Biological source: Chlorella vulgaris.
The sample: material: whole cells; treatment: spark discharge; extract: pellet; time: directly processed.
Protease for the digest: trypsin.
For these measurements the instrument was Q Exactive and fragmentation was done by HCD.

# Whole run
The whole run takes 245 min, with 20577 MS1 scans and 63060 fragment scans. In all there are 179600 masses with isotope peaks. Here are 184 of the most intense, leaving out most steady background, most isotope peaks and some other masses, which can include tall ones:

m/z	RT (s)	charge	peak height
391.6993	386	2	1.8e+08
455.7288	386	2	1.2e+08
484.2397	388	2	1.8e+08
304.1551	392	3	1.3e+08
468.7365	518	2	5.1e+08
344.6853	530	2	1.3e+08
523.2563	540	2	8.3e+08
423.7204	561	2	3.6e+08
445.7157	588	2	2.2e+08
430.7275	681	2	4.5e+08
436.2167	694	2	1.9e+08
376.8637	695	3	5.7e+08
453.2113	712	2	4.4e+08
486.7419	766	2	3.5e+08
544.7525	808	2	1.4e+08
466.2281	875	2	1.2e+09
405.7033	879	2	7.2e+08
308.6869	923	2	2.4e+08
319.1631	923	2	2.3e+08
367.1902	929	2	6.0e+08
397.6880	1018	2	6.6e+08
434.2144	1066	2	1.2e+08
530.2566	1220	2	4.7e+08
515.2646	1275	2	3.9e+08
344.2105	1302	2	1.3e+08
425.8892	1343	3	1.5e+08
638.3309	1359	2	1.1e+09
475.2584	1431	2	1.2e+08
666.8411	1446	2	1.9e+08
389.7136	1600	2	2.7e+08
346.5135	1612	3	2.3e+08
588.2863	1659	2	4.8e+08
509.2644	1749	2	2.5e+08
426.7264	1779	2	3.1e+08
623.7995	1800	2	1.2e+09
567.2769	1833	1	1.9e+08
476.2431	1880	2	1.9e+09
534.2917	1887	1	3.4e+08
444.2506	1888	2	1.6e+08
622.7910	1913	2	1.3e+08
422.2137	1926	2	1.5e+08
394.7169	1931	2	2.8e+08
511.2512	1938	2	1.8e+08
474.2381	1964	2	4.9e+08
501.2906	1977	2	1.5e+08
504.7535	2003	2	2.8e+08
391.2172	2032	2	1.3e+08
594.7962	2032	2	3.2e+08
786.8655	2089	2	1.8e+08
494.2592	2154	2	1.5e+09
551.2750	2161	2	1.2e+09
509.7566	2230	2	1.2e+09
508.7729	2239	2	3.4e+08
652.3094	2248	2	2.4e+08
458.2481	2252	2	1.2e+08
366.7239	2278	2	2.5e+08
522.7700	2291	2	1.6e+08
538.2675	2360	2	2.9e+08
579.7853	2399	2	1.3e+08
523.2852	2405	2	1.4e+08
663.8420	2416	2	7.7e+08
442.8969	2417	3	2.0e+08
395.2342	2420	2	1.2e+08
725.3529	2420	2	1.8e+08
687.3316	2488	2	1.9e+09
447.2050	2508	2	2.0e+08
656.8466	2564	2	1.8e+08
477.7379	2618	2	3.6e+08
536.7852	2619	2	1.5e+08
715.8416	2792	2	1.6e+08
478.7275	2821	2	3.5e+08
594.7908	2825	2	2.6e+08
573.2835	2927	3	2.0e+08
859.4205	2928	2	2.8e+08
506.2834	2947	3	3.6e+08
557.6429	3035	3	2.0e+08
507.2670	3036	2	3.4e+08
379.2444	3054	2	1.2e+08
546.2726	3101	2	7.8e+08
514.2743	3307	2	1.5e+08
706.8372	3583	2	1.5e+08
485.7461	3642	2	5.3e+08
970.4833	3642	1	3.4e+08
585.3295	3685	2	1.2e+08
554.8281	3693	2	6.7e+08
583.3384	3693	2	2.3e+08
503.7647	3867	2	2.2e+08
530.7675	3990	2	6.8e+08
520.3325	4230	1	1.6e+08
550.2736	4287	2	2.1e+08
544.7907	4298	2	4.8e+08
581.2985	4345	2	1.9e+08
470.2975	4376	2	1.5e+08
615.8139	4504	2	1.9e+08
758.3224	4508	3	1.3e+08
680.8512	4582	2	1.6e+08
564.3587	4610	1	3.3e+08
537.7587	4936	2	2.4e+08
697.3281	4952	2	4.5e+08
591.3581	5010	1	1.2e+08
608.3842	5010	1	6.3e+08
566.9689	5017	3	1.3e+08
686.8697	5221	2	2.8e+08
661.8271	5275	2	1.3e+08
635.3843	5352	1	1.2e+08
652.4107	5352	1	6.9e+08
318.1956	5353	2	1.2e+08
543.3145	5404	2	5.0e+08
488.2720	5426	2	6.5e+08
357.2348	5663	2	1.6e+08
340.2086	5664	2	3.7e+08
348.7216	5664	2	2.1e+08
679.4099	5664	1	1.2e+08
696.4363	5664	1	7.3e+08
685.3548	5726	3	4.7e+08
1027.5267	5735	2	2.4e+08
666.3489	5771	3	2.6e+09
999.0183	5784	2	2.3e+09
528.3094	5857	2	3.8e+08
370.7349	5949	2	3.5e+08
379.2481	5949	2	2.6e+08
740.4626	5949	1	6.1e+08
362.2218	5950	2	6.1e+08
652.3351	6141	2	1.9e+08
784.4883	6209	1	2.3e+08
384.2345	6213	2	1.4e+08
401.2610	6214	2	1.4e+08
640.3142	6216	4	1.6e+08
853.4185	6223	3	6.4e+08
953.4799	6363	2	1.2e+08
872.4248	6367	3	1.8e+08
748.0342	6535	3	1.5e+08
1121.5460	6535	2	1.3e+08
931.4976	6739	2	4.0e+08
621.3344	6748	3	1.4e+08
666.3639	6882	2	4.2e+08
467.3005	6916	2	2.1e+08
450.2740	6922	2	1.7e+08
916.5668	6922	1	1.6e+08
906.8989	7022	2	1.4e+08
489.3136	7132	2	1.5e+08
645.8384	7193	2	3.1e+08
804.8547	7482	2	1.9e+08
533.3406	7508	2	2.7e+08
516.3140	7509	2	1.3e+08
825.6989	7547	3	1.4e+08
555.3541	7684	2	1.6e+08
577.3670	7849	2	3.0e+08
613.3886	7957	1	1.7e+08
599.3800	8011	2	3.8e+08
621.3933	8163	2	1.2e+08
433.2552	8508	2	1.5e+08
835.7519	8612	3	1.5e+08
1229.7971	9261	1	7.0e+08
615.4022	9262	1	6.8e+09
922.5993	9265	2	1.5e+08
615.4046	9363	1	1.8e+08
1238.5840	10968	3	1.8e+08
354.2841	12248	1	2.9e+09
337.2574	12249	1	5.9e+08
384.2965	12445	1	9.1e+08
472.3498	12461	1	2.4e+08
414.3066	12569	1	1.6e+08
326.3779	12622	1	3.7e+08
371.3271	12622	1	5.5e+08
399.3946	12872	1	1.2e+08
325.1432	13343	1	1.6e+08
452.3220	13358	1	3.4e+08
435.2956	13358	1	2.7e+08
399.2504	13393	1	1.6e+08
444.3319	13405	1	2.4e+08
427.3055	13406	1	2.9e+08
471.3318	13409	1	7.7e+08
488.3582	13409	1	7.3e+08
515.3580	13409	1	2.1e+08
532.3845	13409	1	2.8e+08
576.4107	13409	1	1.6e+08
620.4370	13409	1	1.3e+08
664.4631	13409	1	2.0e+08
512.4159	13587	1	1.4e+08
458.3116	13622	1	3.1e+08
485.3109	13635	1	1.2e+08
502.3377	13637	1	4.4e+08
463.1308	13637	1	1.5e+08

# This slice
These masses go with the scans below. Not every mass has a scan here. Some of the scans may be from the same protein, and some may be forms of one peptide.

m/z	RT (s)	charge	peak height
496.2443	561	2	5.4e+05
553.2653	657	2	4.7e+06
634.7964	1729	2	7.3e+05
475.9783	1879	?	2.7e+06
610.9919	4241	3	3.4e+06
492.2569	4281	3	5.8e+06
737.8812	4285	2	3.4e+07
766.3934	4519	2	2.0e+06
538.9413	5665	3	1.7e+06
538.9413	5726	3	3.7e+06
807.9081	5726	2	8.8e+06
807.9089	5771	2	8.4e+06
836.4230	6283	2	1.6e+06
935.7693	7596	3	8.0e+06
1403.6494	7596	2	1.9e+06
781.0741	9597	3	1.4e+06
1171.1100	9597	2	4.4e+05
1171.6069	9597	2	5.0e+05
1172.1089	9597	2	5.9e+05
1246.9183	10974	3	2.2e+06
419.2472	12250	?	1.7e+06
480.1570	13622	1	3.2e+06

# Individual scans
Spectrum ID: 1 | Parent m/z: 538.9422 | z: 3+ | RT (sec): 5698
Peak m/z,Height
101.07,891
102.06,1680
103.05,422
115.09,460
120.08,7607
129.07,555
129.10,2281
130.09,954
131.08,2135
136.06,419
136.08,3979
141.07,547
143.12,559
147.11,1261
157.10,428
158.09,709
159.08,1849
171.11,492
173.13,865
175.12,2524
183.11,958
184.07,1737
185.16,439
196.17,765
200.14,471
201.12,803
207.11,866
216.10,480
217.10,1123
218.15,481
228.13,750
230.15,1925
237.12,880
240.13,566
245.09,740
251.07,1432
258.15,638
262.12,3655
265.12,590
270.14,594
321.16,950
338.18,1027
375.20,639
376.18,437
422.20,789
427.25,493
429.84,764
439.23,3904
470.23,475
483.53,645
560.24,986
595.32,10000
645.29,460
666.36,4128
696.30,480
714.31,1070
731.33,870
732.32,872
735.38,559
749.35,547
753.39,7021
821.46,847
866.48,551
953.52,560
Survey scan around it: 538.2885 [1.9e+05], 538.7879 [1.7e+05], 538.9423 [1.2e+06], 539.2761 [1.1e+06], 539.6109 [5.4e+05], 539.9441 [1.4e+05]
Putative peptide: FNLGTESLSAGVTYR - near certain
What each peak is: {"internal AG-CO": 101.07, "imm. E": 102.06, "imm. F": 120.08, "internal AG": 129.07, "internal GV-CO": 129.10, "internal GT-CO": 131.08, "imm. Y": 136.08, "internal GT-H2O": 141.07, "internal LG-CO": 143.12, "internal GV": 157.10, "y1-NH3": 158.09, "internal GT": 159.08, "internal LG": 171.11, "internal SL-CO": 173.13, "y1": 175.12, "internal SL-H2O": 183.11, "internal NL-CO": 200.14, "internal SL": 201.12, "internal SAG": 216.10, "internal NL": 228.13, "internal TY-CO": 237.12, "internal GVT-H2O": 240.13, "b2-NH3": 245.09, "internal GVT": 258.15, "b2": 262.12, "internal TY": 265.12, "y2-NH3": 321.16, "y2": 338.18, "b3": 375.20, "y3-NH3": 422.20, "y3": 439.23, "y5": 595.32, "b6-NH3": 645.29, "y6": 666.36, "b7-H2O": 731.33, "b7-NH3": 732.32, "y7-H2O": 735.38, "b7": 749.35, "y7": 753.39}

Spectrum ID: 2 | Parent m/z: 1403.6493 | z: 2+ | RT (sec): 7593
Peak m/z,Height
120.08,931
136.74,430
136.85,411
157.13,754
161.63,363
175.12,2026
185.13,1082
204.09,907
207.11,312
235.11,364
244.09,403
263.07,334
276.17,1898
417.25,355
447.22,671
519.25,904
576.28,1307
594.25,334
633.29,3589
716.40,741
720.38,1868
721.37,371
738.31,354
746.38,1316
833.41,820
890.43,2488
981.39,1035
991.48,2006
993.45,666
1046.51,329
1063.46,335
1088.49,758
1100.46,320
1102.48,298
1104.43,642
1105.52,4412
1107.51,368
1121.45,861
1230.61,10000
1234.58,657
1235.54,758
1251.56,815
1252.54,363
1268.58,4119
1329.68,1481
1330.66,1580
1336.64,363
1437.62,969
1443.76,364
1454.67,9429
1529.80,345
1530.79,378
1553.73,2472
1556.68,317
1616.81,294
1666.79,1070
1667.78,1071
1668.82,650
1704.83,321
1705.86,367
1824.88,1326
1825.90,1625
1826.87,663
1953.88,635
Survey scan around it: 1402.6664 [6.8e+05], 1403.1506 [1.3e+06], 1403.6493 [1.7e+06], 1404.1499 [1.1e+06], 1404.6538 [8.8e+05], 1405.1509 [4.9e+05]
Putative peptide: AIFDM[Oxidation]GSNEGTLVWYNTGSLGGGGETR picked at isotope +1 - near certain
What each peak is: {"imm. F": 120.08, "a2": 157.13, "y1": 175.12, "b2": 185.13, "internal NE": 244.09, "internal DM[Oxidation]": 263.07, "y2": 276.17, "b4": 447.22, "y5": 519.25, "y6": 576.28, "b5": 594.25, "y7": 633.29, "b7": 738.31, "y8": 746.38, "y9": 833.41, "y10": 890.43, "b9": 981.39, "y11": 991.48, "y12-NH3": 1088.49, "y12": 1105.52, "b11-H2O": 1121.45, "b12-NH3": 1235.54, "y13-NH3": 1251.56, "b12": 1252.54, "y13": 1268.58, "y14-NH3": 1437.62, "y14": 1454.67, "y15": 1553.73, "y18": 1824.88, "y18 isotope": 1825.90}

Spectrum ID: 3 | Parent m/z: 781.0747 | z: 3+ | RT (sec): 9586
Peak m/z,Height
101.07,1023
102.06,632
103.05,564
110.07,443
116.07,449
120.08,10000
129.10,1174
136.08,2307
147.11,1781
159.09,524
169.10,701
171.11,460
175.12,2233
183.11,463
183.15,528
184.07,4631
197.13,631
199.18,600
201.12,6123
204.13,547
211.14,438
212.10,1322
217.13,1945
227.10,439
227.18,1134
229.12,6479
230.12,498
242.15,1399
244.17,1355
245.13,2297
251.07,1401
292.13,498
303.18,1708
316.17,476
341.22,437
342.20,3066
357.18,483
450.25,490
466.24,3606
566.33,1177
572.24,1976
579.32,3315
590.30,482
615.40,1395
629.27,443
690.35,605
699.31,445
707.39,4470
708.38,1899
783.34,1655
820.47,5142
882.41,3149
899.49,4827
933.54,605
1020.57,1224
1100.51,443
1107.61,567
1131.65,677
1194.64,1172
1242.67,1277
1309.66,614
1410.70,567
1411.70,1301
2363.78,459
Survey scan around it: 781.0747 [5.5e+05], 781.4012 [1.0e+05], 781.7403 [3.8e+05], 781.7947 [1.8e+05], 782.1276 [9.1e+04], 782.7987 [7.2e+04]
Putative peptide: DLLAGSGFGLTDSSSLLQLYQR - near certain
What each peak is: {"imm. Q": 101.07, "imm. F": 120.08, "imm. Y": 136.08, "internal GL": 171.11, "y1": 175.12, "internal LL-CO": 199.18, "a2": 201.12, "internal LL": 227.18, "b2": 229.12, "internal LQ": 242.15, "internal YQ": 292.13, "y2": 303.18, "b3": 342.20, "y3": 466.24, "y4": 579.32, "y5-NH3": 690.35, "y5": 707.39, "y6": 820.47, "y7": 933.54, "y8": 1020.57, "y9": 1107.61, "y10": 1194.64, "y11": 1309.66, "y12": 1410.70}

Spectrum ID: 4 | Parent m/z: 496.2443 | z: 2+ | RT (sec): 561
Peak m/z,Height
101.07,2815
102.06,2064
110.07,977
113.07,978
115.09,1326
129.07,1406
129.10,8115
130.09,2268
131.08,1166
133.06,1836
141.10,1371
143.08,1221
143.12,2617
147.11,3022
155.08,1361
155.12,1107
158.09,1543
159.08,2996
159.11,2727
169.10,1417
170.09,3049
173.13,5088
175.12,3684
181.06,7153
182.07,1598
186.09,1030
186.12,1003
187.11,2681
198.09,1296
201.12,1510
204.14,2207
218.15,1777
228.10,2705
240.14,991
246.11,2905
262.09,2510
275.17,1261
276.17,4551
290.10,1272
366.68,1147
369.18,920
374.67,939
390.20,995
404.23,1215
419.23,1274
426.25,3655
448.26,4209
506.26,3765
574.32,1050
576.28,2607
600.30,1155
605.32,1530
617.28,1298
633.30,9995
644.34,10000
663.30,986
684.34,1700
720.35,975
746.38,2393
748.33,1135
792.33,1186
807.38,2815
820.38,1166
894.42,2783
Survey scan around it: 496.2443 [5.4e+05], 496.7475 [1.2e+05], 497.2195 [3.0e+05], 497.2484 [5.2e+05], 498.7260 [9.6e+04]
Putative peptide: TGSLGGGGETR - near certain
What each peak is: {"imm. E": 102.06, "a2": 131.08, "y1-NH3": 158.09, "b2": 159.08, "y1": 175.12, "b3-H2O": 228.10, "b3": 246.11, "y2": 276.17, "y6": 576.28, "y7": 633.30, "y8": 746.38}

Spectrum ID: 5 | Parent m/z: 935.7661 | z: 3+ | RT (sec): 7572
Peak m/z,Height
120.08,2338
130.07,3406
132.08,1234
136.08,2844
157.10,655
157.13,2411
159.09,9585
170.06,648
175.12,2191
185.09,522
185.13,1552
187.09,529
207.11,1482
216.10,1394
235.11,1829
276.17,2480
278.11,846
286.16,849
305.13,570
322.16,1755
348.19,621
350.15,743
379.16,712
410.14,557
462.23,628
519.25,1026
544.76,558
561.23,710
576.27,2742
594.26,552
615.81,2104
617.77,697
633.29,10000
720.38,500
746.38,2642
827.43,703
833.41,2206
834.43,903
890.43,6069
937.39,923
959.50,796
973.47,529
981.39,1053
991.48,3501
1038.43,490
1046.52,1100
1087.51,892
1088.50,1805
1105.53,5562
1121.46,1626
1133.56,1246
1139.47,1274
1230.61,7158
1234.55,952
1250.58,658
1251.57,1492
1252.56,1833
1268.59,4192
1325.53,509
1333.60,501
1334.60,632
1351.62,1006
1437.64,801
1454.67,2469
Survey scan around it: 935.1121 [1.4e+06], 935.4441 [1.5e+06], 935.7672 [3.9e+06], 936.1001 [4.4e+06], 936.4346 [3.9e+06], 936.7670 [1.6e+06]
Relative to scan 4, this peptide measures about 1813.80 Da heavier. Recurring here: that scan's y1, y2, y6, y7 and y8.
Putative peptide: AIFDM[Oxidation]GSNEGTLVWYNTGSLGGGGETR - near certain
What each peak is: {"imm. F": 120.08, "imm. Y": 136.08, "a2": 157.13, "imm. W": 159.09, "y1": 175.12, "b2": 185.13, "internal NT": 216.10, "y2": 276.17, "internal YN": 278.11, "internal VW": 286.16, "internal WY-CO": 322.16, "internal WY": 350.15, "internal YNT": 379.16, "internal FDM[Oxidation]": 410.14, "y4": 462.23, "y5": 519.25, "y12-NH3++": 544.76, "y6": 576.27, "b5": 594.26, "y7": 633.29, "y8": 746.38, "y9": 833.41, "y10": 890.43, "y11-H2O": 973.47, "b9": 981.39, "y11": 991.48, "b10": 1038.43, "y12-H2O": 1087.51, "y12-NH3": 1088.50, "y12": 1105.53, "b11-H2O": 1121.46, "b11": 1139.47, "y13-H2O": 1250.58, "y13-NH3": 1251.57, "b12": 1252.56, "y13": 1268.59, "b13-H2O": 1333.60, "b13-NH3": 1334.60, "b13": 1351.62, "y14-NH3": 1437.64, "y14": 1454.67}

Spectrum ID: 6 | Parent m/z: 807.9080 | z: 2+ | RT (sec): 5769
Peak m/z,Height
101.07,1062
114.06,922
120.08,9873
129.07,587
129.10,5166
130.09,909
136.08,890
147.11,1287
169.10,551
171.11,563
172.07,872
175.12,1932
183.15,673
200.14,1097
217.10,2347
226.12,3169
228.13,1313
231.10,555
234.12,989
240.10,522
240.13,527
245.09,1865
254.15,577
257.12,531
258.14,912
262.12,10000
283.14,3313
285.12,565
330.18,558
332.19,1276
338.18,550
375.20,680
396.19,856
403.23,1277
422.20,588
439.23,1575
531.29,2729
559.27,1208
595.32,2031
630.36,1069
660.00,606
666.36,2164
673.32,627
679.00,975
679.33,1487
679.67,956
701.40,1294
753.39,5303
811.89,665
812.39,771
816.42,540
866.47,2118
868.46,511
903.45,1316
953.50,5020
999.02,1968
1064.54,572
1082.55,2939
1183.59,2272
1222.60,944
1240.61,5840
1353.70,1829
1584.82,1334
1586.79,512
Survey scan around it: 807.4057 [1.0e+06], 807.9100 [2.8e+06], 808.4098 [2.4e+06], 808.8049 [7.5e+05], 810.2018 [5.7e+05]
Same neutral mass as scan 1, in a different charge state. Shared peaks include scan 1's b2, b3, y1, y2, y3, y5, y6 and y7.
Putative peptide: FNLGTESLSAGVTYR - near certain
What each peak is: {"internal AG-CO": 101.07, "imm. F": 120.08, "internal AG": 129.07, "imm. Y": 136.08, "internal LG": 171.11, "y1": 175.12, "internal NL-CO": 200.14, "internal NL": 228.13, "internal TE": 231.10, "a2": 234.12, "internal GVT-H2O": 240.13, "b2-NH3": 245.09, "internal GVT": 258.14, "b2": 262.12, "y2": 338.18, "b3": 375.20, "y3-NH3": 422.20, "y3": 439.23, "y5": 595.32, "y6": 666.36, "y7": 753.39, "y8": 866.47, "y9": 953.50, "y10-H2O": 1064.54, "y10": 1082.55, "y11": 1183.59, "y12-H2O": 1222.60, "y12": 1240.61, "y13": 1353.70}

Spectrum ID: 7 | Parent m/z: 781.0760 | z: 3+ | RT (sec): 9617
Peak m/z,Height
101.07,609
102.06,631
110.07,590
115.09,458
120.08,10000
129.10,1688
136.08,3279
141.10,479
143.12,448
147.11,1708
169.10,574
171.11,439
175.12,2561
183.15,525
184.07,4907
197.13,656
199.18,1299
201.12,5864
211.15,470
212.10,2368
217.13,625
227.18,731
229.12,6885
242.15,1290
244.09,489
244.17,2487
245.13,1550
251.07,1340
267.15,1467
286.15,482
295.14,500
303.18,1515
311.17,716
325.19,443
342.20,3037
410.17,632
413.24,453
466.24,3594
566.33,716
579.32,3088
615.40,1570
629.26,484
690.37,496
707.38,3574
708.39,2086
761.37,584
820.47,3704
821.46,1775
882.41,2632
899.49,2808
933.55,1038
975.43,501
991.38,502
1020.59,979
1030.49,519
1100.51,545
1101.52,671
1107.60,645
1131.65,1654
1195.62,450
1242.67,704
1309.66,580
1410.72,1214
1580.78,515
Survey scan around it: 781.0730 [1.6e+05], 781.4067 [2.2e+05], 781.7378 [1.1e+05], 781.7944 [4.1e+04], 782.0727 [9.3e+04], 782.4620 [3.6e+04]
Same precursor as scan 3. Shared peaks include scan 3's y4, y5, y6, y7, y8, y9, y11 and y12.
Putative peptide: DLLAGSGFGLTDSSSLLQLYQR - near certain
What each peak is: {"imm. Q": 101.07, "imm. F": 120.08, "imm. Y": 136.08, "internal GL-CO": 143.12, "internal GL": 171.11, "y1": 175.12, "internal LL-CO": 199.18, "a2": 201.12, "internal LL": 227.18, "b2": 229.12, "internal LQ": 242.15, "y2-NH3": 286.15, "y2": 303.18, "b3": 342.20, "b4": 413.24, "y3": 466.24, "y4": 579.32, "y5-NH3": 690.37, "y5": 707.38, "b8": 761.37, "y6": 820.47, "y7": 933.55, "y8": 1020.59, "y9": 1107.60, "y11": 1309.66, "y12": 1410.72}

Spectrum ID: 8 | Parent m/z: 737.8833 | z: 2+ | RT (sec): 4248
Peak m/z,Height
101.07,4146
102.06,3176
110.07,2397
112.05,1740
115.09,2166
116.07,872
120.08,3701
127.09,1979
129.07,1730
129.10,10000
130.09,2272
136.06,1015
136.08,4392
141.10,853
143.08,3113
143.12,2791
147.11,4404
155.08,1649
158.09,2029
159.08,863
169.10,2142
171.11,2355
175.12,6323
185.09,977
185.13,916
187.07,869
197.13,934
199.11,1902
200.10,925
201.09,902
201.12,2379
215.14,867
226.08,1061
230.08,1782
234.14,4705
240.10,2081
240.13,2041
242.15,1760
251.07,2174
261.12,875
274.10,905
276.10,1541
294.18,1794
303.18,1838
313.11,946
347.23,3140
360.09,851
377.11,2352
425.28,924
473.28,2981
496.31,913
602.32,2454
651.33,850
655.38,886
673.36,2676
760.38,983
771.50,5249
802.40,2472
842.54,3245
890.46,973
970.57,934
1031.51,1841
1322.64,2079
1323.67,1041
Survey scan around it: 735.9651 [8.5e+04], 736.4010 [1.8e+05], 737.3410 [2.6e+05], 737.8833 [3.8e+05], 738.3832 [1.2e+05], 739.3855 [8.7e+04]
Putative peptide: DNM[Oxidation]QQAPTLLISK - near certain
What each peak is: {"imm. Q": 101.07, "y1-H2O": 129.10, "y1-NH3": 130.09, "y1": 147.11, "b2": 230.08, "y2": 234.14, "b3-CH4SO": 313.11, "y3": 347.23, "b3-NH3": 360.09, "b3": 377.11, "internal PTLL": 425.28, "y7": 771.50, "y8": 842.54}

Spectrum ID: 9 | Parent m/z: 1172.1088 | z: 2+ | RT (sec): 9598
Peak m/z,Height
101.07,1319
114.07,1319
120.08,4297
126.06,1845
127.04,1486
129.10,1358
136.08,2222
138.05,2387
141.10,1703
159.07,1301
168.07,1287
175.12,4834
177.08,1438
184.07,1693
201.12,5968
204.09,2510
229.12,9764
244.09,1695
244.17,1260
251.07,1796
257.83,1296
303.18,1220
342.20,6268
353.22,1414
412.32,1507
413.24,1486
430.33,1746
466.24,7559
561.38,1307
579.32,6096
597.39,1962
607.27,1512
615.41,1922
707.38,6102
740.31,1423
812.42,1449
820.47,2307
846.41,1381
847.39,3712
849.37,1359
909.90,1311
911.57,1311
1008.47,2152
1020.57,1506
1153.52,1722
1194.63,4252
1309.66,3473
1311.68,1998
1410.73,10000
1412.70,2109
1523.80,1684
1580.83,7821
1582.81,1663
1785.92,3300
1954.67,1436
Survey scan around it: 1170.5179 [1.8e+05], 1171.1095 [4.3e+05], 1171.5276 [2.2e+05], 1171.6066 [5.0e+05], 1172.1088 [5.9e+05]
Putative peptide: DLLAGSGFGLTDSSSLLQLYQR picked at isotope +2 - near certain
What each peak is: {"imm. Q": 101.07, "imm. F": 120.08, "imm. Y": 136.08, "y1": 175.12, "a2": 201.12, "b2": 229.12, "y2": 303.18, "b3": 342.20, "b4": 413.24, "y3": 466.24, "y4": 579.32, "y5": 707.38, "y6": 820.47, "y8": 1020.57, "y11": 1309.66, "y12": 1410.73, "y13": 1523.80, "y14": 1580.83}

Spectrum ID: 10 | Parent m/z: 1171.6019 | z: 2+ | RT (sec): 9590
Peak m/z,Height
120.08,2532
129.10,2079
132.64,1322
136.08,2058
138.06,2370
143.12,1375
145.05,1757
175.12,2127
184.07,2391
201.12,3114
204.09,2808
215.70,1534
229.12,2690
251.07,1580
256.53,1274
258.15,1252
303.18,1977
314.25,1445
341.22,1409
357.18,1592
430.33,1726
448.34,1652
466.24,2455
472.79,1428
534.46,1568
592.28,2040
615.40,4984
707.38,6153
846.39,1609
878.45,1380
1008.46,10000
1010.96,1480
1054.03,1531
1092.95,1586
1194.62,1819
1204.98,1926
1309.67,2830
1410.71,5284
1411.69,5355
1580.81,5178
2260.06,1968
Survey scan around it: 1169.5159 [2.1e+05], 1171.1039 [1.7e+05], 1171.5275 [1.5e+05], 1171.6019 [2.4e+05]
Putative peptide: DLLAGSGFGLTDSSSLLQLYQR picked at isotope +1 - very likely
What each peak is: {"imm. F": 120.08, "imm. Y": 136.08, "y1": 175.12, "a2": 201.12, "b2": 229.12, "y2": 303.18, "y3": 466.24, "y5": 707.38, "y11": 1309.67, "y12": 1410.71, "y14": 1580.81}

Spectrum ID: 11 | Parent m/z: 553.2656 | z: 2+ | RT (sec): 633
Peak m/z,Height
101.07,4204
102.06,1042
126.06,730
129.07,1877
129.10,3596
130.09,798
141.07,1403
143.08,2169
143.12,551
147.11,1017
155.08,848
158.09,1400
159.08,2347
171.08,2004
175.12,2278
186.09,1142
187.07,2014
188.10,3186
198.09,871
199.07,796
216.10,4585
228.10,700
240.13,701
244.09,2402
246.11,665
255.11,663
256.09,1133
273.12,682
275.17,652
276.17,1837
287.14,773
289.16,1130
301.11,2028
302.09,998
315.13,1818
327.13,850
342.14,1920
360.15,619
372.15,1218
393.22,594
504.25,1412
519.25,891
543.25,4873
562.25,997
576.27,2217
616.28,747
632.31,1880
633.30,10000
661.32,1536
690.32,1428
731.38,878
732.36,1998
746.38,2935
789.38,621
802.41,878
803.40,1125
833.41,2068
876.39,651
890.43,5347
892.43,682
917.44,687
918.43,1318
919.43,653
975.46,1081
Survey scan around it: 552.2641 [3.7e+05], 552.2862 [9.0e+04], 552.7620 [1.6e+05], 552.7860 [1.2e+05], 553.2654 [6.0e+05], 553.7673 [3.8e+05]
Compared with scan 4, this peptide measures about 114.04 Da heavier. The peaks in common include scan 4's y1, y2, y6, y7 and y8. Moved by the same mass: that scan's b2 to 273.12 (b3 here), b3 to 360.15 (b4 here).
Putative peptide: NTGSLGGGGETR - near certain
What each peak is: {"imm. E": 102.06, "internal TG-H2O": 141.07, "y1-NH3": 158.09, "internal TG": 159.08, "y1": 175.12, "internal GE": 187.07, "a2": 188.10, "b2-H2O": 198.09, "b2-NH3": 199.07, "b2": 216.10, "internal TGS-H2O": 228.10, "internal GGE": 244.09, "internal TGS": 246.11, "b3-H2O": 255.11, "b3-NH3": 256.09, "b3": 273.12, "y2": 276.17, "internal GGGE": 301.11, "b4-H2O": 342.14, "b4": 360.15, "y5": 519.25, "y6": 576.27, "y7-NH3": 616.28, "y7": 633.30, "y8": 746.38, "y9": 833.41, "y10": 890.43}

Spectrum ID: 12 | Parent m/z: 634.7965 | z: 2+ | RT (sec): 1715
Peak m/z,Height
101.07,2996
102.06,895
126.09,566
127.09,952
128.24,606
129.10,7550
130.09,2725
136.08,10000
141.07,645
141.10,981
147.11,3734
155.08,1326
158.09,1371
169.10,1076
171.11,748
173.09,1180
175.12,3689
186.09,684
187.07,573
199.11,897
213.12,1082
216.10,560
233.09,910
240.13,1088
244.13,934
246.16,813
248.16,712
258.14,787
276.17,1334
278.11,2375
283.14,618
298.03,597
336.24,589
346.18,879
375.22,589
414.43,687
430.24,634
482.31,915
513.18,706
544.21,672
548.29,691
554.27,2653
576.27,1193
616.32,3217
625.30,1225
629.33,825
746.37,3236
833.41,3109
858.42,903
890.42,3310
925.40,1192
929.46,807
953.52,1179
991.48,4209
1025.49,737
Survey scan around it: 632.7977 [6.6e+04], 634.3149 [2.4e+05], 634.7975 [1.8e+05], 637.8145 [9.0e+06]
Compared with scan 11, this peptide measures about 163.06 Da heavier. Shared peaks include that scan's y1, y2, y6, y8, y9 and y10.
Putative peptide: YNTGSLGGGGETR - near certain
What each peak is: {"imm. E": 102.06, "imm. Y": 136.08, "y1-NH3": 158.09, "y1": 175.12, "internal GSL-H2O": 240.13, "internal GSL": 258.14, "y2": 276.17, "b2": 278.11, "y6": 576.27, "y8": 746.37, "y9": 833.41, "y10": 890.42, "y11": 991.48}

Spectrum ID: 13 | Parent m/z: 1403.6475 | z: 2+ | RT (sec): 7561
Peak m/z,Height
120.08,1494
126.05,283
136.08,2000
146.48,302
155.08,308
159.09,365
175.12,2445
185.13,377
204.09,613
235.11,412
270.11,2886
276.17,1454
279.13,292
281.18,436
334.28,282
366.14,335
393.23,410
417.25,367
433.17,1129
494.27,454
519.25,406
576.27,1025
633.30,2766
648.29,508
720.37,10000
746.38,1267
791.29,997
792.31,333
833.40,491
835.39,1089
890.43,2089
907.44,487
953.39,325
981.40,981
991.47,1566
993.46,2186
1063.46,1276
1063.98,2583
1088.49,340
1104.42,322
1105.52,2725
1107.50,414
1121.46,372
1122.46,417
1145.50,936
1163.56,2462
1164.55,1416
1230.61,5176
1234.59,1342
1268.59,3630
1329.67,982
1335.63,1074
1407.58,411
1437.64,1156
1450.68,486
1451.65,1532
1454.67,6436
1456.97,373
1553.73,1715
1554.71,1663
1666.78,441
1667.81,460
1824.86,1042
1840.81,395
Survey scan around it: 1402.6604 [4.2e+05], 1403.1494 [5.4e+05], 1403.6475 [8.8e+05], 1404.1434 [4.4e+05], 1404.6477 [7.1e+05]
Putative peptide: AIFDM[Oxidation]GSNEGTLVWYNTGSLGGGGETR picked at isotope +1 - near certain
What each peak is: {"imm. F": 120.08, "imm. Y": 136.08, "imm. W": 159.09, "y1": 175.12, "b2": 185.13, "y2": 276.17, "y5": 519.25, "y6": 576.27, "y7": 633.30, "y8": 746.38, "y9": 833.40, "y10": 890.43, "b9": 981.40, "y11": 991.47, "y12-NH3": 1088.49, "y12": 1105.52, "b11-H2O": 1121.46, "b11-NH3": 1122.46, "y13": 1268.59, "y14-NH3": 1437.64, "y14": 1454.67, "y15": 1553.73, "y18": 1824.86}

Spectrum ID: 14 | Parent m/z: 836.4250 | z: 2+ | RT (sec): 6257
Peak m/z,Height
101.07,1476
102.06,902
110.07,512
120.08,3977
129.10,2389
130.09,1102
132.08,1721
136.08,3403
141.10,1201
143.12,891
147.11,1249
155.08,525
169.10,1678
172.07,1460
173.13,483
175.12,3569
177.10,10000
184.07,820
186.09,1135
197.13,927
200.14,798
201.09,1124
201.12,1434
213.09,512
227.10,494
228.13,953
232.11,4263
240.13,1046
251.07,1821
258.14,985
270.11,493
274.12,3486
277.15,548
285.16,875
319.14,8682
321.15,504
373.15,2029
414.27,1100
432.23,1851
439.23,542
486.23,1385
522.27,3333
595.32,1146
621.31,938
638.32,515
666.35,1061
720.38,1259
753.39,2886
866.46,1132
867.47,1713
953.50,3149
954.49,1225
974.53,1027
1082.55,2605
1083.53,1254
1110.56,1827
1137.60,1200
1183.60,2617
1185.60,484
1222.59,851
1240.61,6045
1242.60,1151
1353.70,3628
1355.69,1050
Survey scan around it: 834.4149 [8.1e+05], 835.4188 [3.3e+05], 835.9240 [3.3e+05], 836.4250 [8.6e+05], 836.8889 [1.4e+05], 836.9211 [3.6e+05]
Putative peptide: [Carbamidomethyl]-FNLGTESLSAGVTYR - toss-up
What each peak is: {"imm. E": 102.06, "imm. F": 120.08, "imm. Y": 136.08, "internal SL-CO": 173.13, "y1": 175.12, "a1": 177.10, "internal NL-CO": 200.14, "internal SL": 201.12, "internal NL": 228.13, "internal GVT-H2O": 240.13, "internal GVT": 258.14, "internal NLG": 285.16, "b2": 319.14, "y2-NH3": 321.15, "b3": 432.23, "y3": 439.23, "y5": 595.32, "y6": 666.35, "y7": 753.39, "y8": 866.46, "y9": 953.50, "y10": 1082.55, "y11": 1183.60, "y12-H2O": 1222.59, "y12": 1240.61, "y13": 1353.70}

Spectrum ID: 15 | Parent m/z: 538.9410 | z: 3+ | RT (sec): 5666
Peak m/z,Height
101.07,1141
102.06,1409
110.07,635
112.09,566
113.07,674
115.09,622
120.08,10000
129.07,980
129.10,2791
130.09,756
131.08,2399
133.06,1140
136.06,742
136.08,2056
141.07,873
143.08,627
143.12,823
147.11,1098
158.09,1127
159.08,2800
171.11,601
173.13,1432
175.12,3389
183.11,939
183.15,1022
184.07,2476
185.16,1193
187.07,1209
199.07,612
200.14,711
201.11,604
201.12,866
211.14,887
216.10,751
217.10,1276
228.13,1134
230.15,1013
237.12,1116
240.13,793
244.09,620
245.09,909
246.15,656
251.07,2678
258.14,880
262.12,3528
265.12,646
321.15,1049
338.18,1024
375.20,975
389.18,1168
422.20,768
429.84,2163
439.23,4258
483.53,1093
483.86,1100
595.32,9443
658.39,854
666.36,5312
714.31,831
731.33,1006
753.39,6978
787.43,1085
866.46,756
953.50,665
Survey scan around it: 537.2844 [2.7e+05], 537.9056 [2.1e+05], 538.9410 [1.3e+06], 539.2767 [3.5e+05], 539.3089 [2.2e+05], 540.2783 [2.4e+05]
The same neutral mass as scan 6, at another charge, but 2 min earlier. Recurring here: that scan's b3, y1, y2, y3, y5, y6, y7 and y9.
Putative peptide: FNLGTESLSAGVTYR - near certain
What each peak is: {"internal AG-CO": 101.07, "imm. E": 102.06, "imm. R-NH3": 112.09, "imm. F": 120.08, "internal AG": 129.07, "internal GT-CO": 131.08, "imm. Y": 136.08, "internal GT-H2O": 141.07, "internal LG-CO": 143.12, "y1-NH3": 158.09, "internal GT": 159.08, "internal LG": 171.11, "internal SL-CO": 173.13, "y1": 175.12, "internal SL-H2O": 183.11, "internal NL-CO": 200.14, "internal SL": 201.12, "internal SAG": 216.10, "internal NL": 228.13, "internal TY-CO": 237.12, "internal GVT-H2O": 240.13, "b2-NH3": 245.09, "internal GVT": 258.14, "b2": 262.12, "internal TY": 265.12, "y2-NH3": 321.15, "y2": 338.18, "b3": 375.20, "y3-NH3": 422.20, "y3": 439.23, "y5": 595.32, "y6": 666.36, "b7-H2O": 731.33, "y7": 753.39, "y9": 953.50}

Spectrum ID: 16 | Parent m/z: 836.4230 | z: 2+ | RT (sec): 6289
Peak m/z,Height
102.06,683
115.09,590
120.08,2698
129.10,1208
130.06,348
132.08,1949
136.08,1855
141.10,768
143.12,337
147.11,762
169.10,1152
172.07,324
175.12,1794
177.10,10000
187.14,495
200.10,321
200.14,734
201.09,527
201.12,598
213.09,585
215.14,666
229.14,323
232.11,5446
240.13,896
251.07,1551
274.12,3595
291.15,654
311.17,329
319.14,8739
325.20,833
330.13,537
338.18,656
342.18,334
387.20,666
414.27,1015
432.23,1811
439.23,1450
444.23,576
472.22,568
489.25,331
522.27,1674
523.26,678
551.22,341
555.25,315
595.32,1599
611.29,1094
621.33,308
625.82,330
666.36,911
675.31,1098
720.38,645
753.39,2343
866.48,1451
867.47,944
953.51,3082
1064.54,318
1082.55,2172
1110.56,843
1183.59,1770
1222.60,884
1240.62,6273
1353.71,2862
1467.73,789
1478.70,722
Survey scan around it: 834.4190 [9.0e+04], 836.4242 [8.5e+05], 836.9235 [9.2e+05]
Relative to scan 1, the neutral mass is about 57.03 Da heavier. Shared peaks include that scan's y1, y2, y3, y5, y6 and y7. Shifted by that mass: that scan's b2 to 319.14, b3 to 432.23.
Putative peptide: [Carbamidomethyl]-FNLGTESLSAGVTYR - very likely
What each peak is: {"imm. E": 102.06, "imm. F": 120.08, "imm. Y": 136.08, "y1": 175.12, "a1": 177.10, "internal SL": 201.12, "a2": 291.15, "b2": 319.14, "y2": 338.18, "b3": 432.23, "y3": 439.23, "b4-NH3": 472.22, "b4": 489.25, "y5": 595.32, "y6": 666.36, "y7": 753.39, "y8": 866.48, "y9": 953.51, "y10-H2O": 1064.54, "y10": 1082.55, "y11": 1183.59, "y12-H2O": 1222.60, "y12": 1240.62, "y13": 1353.71, "y14": 1467.73}

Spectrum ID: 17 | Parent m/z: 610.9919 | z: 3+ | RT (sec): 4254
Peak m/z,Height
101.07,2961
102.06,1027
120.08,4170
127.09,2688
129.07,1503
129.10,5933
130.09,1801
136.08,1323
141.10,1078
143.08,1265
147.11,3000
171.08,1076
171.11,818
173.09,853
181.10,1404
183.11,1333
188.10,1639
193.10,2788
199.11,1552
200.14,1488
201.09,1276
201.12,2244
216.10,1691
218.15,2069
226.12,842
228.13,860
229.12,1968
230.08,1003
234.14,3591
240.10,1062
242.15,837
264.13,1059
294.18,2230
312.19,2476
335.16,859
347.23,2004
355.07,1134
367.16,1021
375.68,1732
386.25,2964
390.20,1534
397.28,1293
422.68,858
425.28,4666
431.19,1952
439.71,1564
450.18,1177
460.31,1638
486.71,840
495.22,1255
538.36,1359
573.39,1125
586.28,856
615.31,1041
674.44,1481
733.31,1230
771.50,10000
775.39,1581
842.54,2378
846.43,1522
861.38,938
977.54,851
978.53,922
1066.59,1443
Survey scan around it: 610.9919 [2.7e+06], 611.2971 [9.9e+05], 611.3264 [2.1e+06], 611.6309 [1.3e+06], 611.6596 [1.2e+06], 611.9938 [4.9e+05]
Relative to scan 8, the neutral mass is about 356.20 Da heavier. Recurring here: scan 8's y1, y2, y3, y7 and y8. Moved by the same mass: scan 8's b2 to 586.28 (b5 here), b3 to 733.31 (b6 here).
Putative peptide: LDKDNM[Oxidation]QQAPTLLISK - near certain
What each peak is: {"imm. Q": 101.07, "y1-H2O": 129.10, "y1-NH3": 130.09, "y1": 147.11, "a2": 201.12, "b2": 229.12, "y2": 234.14, "internal PTL-H2O": 294.18, "internal PTL": 312.19, "y3": 347.23, "b6++": 367.16, "y7++": 386.25, "b7-NH3++": 422.68, "internal PTLL": 425.28, "b7++": 431.19, "y4": 460.31, "b8-NH3++": 486.71, "b8++": 495.22, "internal PTLLI": 538.36, "y5": 573.39, "b5": 586.28, "y6": 674.44, "b6": 733.31, "y7": 771.50, "y8": 842.54, "b7": 861.38}

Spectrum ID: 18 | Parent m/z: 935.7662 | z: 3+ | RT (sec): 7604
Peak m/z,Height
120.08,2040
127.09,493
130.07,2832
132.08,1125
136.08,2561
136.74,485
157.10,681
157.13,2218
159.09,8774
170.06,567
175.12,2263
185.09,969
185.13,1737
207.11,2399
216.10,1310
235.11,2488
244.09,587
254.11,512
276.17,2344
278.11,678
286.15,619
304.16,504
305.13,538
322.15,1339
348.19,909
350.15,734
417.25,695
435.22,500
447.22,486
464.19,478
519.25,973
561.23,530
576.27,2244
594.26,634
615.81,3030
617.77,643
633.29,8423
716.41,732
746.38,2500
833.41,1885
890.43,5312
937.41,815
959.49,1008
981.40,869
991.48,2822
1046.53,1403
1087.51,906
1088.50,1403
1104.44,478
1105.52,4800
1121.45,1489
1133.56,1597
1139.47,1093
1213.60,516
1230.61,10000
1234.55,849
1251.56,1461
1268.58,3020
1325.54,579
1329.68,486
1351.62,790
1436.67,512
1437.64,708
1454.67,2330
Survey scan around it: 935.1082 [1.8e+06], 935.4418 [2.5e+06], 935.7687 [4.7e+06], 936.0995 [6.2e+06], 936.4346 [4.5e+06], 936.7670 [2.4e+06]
The same precursor as scan 5. The peaks in common include scan 5's y7, y8, y9, y10, y11, y12, y13 and y14.
Putative peptide: AIFDM[Oxidation]GSNEGTLVWYNTGSLGGGGETR - near certain
What each peak is: {"imm. F": 120.08, "imm. Y": 136.08, "a2": 157.13, "imm. W": 159.09, "y1": 175.12, "b2": 185.13, "internal NT": 216.10, "internal NE": 244.09, "y2": 276.17, "internal YN": 278.11, "internal VW": 286.15, "internal WY-CO": 322.15, "internal WY": 350.15, "b4": 447.22, "internal WYN": 464.19, "y5": 519.25, "y6": 576.27, "b5": 594.26, "y7": 633.29, "y8": 746.38, "y9": 833.41, "y10": 890.43, "b9": 981.40, "y11": 991.48, "y12-H2O": 1087.51, "y12-NH3": 1088.50, "y12": 1105.52, "b11-H2O": 1121.45, "b11": 1139.47, "b12-H2O": 1234.55, "y13-NH3": 1251.56, "y13": 1268.58, "b13": 1351.62, "y14-H2O": 1436.67, "y14-NH3": 1437.64, "y14": 1454.67}

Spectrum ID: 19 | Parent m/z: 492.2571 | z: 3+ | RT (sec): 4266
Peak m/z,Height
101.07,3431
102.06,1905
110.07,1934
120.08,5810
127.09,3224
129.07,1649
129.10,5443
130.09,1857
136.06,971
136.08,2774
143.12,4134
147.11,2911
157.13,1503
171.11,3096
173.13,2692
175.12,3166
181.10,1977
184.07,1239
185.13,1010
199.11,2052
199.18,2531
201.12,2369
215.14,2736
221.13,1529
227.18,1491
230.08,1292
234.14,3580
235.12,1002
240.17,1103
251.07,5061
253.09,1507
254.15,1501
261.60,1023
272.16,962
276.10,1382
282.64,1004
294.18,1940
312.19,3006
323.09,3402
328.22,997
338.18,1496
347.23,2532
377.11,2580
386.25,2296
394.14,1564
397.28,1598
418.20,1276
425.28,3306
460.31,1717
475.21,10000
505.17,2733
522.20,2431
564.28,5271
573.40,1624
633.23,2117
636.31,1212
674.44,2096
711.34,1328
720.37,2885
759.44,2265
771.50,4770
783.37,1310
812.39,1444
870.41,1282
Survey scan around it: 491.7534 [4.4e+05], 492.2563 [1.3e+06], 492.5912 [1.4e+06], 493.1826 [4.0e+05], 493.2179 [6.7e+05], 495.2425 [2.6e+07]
Same neutral mass as scan 8, in a different charge state and at about the same time. The peaks in common include that scan's b2, b3, y1, y2, y3 and y7.
Putative peptide: DNM[Oxidation]QQAPTLLISK - near certain
What each peak is: {"imm. Q": 101.07, "y1-H2O": 129.10, "y1-NH3": 130.09, "y1": 147.11, "b2": 230.08, "y2": 234.14, "internal PTL-H2O": 294.18, "internal PTL": 312.19, "internal TLL": 328.22, "y3": 347.23, "b3": 377.11, "y7++": 386.25, "internal PTLL": 425.28, "y4": 460.31, "b4": 505.17, "y5": 573.40, "b5": 633.23, "y6": 674.44, "y7": 771.50}

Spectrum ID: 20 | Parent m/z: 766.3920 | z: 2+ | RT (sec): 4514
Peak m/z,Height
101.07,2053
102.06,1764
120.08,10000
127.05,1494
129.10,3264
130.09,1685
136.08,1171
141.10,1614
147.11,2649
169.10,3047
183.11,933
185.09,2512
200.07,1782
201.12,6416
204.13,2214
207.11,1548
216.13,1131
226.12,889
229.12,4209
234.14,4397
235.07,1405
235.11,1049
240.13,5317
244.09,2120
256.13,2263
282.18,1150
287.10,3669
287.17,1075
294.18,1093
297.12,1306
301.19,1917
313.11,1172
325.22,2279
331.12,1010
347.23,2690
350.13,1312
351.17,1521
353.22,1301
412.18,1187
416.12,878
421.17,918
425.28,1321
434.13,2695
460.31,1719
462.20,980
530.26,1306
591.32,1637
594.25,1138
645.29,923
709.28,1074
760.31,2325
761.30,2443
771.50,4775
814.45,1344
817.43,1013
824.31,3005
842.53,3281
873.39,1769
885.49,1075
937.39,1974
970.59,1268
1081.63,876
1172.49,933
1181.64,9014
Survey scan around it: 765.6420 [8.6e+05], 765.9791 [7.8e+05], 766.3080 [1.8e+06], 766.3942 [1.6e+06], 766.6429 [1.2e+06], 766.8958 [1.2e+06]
Relative to scan 8, this peptide measures about 57.02 Da heavier. Shared peaks include that scan's y1, y2, y3, y7 and y8. Shifted by that mass: scan 8's b2 to 287.10, b3 to 434.13.
Putative peptide: [Carbamidomethyl]-DNM[Oxidation]QQAPTLLISK - likely / D[Carbamidomethyl]NM[Oxidation]QQAPTLLISK - long shot
The site of the modification is ambiguous.
What each peak is, assuming the first: {"imm. Q": 101.07, "y1-H2O": 129.10, "y1-NH3": 130.09, "y1": 147.11, "y2-H2O": 216.13, "y2": 234.14, "b2": 287.10, "y3": 347.23, "b3-H2O": 416.12, "internal PTLL": 425.28, "b3": 434.13, "y4": 460.31, "y7": 771.50, "y8": 842.53, "y9": 970.59, "y10-NH3": 1081.63}

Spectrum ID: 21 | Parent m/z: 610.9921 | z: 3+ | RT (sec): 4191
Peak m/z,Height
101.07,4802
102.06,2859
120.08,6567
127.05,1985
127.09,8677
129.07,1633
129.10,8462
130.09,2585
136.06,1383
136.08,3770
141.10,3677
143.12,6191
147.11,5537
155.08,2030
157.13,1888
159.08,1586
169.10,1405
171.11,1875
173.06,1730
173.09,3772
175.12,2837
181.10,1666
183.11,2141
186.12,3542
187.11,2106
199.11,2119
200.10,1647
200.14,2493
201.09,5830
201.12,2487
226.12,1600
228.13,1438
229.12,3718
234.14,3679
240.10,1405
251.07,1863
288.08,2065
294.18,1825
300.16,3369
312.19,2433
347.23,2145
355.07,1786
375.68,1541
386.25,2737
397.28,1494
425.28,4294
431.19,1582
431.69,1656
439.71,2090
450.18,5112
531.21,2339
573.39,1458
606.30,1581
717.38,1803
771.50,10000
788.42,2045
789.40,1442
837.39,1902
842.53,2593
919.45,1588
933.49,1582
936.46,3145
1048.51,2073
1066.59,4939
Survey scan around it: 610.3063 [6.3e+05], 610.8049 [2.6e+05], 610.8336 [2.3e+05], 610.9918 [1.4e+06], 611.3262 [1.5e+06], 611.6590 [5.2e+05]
Same precursor as scan 17. The peaks in common include that scan's b7++, y1, y2, y3, y5, y7, y7++ and y8.
Putative peptide: LDKDNM[Oxidation]QQAPTLLISK - near certain
What each peak is: {"imm. Q": 101.07, "y1-H2O": 129.10, "y1-NH3": 130.09, "y1": 147.11, "a2": 201.12, "b2": 229.12, "y2": 234.14, "internal PTL-H2O": 294.18, "internal PTL": 312.19, "y3": 347.23, "y7++": 386.25, "internal PTLL": 425.28, "b7++": 431.19, "b7++ isotope": 431.69, "y5": 573.39, "y7": 771.50, "y8": 842.53}

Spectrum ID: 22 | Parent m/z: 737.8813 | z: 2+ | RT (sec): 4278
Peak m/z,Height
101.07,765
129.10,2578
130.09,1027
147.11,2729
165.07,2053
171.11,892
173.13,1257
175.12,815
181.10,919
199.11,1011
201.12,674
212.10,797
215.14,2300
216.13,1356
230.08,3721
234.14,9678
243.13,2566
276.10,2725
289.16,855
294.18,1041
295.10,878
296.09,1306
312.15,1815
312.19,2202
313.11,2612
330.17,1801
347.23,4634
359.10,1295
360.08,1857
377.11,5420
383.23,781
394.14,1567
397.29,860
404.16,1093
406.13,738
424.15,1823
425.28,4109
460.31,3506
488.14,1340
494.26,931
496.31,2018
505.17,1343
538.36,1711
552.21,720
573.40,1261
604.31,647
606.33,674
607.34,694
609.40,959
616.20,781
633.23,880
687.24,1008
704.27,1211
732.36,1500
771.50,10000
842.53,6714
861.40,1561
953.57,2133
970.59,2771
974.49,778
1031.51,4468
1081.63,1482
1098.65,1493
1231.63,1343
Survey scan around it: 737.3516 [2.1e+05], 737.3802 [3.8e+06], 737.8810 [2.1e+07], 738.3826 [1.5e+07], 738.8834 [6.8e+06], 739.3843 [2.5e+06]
Same neutral mass as scan 19, at another charge and at about the same time. Recurring here: scan 19's b4, b5, y1, y2, y3, y4, y5 and y7.
Putative peptide: DNM[Oxidation]QQAPTLLISK - near certain
What each peak is: {"imm. Q": 101.07, "y1-H2O": 129.10, "y1-NH3": 130.09, "y1": 147.11, "internal PT-CO": 171.11, "internal IS-CO": 173.13, "internal PT-H2O": 181.10, "internal PT": 199.11, "internal IS": 201.12, "internal TL": 215.14, "y2-H2O": 216.13, "b2": 230.08, "y2": 234.14, "internal M[Oxidation]Q": 276.10, "internal PTL-H2O": 294.18, "internal PTL": 312.19, "b3-CH4SO": 313.11, "y3": 347.23, "b3-H2O": 359.10, "b3-NH3": 360.08, "b3": 377.11, "internal APTL": 383.23, "internal M[Oxidation]QQ": 404.16, "internal PTLL": 425.28, "y4": 460.31, "b4-NH3": 488.14, "b4": 505.17, "internal PTLLI": 538.36, "y5": 573.40, "b5-NH3": 616.20, "b5": 633.23, "b6-NH3": 687.24, "b6": 704.27, "y7": 771.50, "y8": 842.53, "y9-NH3": 953.57, "y9": 970.59, "y10-NH3": 1081.63, "y10": 1098.65}
Probable co-eluting peptide: LESIGLENTVENR, charge 2, m/z 737.38; its peaks: y1 175.12, b2 243.13, y2 289.16, b3 330.17, y6 732.36, y7 861.40, y8 974.49, y9 1031.51, y11 1231.63

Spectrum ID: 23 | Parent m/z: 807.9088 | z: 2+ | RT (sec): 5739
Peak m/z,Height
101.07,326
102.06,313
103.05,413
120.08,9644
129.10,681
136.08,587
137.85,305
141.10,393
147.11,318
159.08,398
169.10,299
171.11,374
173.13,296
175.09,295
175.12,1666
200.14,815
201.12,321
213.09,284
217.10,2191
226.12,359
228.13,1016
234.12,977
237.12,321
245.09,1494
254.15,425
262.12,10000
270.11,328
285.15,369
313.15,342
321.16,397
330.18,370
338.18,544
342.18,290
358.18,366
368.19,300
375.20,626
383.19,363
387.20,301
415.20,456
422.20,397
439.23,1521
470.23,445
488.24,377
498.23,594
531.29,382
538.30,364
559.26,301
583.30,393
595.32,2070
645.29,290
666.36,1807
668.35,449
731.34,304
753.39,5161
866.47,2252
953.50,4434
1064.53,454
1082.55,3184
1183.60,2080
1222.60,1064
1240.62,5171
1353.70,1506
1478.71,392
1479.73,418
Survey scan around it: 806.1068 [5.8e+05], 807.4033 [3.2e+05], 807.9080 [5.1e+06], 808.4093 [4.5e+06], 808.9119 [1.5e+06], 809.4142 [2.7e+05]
Same precursor as scan 6. Recurring here: that scan's y6, y7, y8, y9, y10, y11, y12 and y13.
Putative peptide: FNLGTESLSAGVTYR - near certain
What each peak is: {"imm. E": 102.06, "imm. F": 120.08, "imm. Y": 136.08, "internal GT": 159.08, "internal LG": 171.11, "internal SL-CO": 173.13, "y1": 175.12, "internal NL-CO": 200.14, "internal SL": 201.12, "internal NL": 228.13, "a2": 234.12, "b2-NH3": 245.09, "b2": 262.12, "internal NLG": 285.15, "y2-NH3": 321.16, "y2": 338.18, "b3-NH3": 358.18, "y7-H2O++": 368.19, "b3": 375.20, "b4-NH3": 415.20, "y3-NH3": 422.20, "y3": 439.23, "y4": 538.30, "y5": 595.32, "b6-NH3": 645.29, "y6": 666.36, "y13-H2O++": 668.35, "y7": 753.39, "y8": 866.47, "y9": 953.50, "y10-H2O": 1064.53, "y10": 1082.55, "y11": 1183.60, "y12-H2O": 1222.60, "y12": 1240.62, "y13": 1353.70}

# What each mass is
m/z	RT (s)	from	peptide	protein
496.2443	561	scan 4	TGSLGGGGETR	Uncharacterized protein (A0A9D4TKD1)
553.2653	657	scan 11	NTGSLGGGGETR	Uncharacterized protein (A0A9D4TKD1)
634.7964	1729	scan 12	YNTGSLGGGGETR	Uncharacterized protein (A0A9D4TKD1)
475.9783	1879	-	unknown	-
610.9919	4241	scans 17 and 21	LDKDNM[Oxidation]QQAPTLLISK	Uncharacterized protein (A0A9D4TKD1)
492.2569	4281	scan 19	DNM[Oxidation]QQAPTLLISK	Uncharacterized protein (A0A9D4TKD1)
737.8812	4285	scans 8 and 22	DNM[Oxidation]QQAPTLLISK	Uncharacterized protein (A0A9D4TKD1)
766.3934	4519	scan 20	[Carbamidomethyl]-DNM[Oxidation]QQAPTLLISK (uncertain)	Uncharacterized protein (A0A9D4TKD1), if the peptide is right
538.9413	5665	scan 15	FNLGTESLSAGVTYR	Uncharacterized protein (A0A9D4TKD1)
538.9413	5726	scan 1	FNLGTESLSAGVTYR	Uncharacterized protein (A0A9D4TKD1)
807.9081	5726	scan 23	FNLGTESLSAGVTYR	Uncharacterized protein (A0A9D4TKD1)
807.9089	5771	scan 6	FNLGTESLSAGVTYR	Uncharacterized protein (A0A9D4TKD1)
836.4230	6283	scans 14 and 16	[Carbamidomethyl]-FNLGTESLSAGVTYR	Uncharacterized protein (A0A9D4TKD1)
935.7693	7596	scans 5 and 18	AIFDM[Oxidation]GSNEGTLVWYNTGSLGGGGETR	Uncharacterized protein (A0A9D4TKD1)
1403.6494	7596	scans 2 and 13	AIFDM[Oxidation]GSNEGTLVWYNTGSLGGGGETR picked at isotope +1	Uncharacterized protein (A0A9D4TKD1)
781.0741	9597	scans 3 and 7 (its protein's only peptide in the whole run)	DLLAGSGFGLTDSSSLLQLYQR	FAS1 domain-containing protein (A0A9D4YUK7) (rests on one peptide)
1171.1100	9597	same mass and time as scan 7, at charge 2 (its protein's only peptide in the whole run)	DLLAGSGFGLTDSSSLLQLYQR	FAS1 domain-containing protein (A0A9D4YUK7) (rests on one peptide)
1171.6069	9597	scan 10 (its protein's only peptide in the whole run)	DLLAGSGFGLTDSSSLLQLYQR picked at isotope +1	FAS1 domain-containing protein (A0A9D4YUK7) (rests on one peptide)
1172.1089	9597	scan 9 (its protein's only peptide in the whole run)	DLLAGSGFGLTDSSSLLQLYQR picked at isotope +2	FAS1 domain-containing protein (A0A9D4YUK7) (rests on one peptide)
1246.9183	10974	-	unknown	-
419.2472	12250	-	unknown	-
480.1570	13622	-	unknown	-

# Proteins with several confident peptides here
- Scans 1, 2, 4, 5, 6, 8, 11, 12, 13, 15, 16, 17, 18, 19, 21, 22 and 23: 7 peptides of Uncharacterized protein (D9Q98_006435, A0A9D4TKD1). These scans cover residues 151-165, 174-200 and 207-222 of its 228 residues. Scans 14 and 20 may belong here too.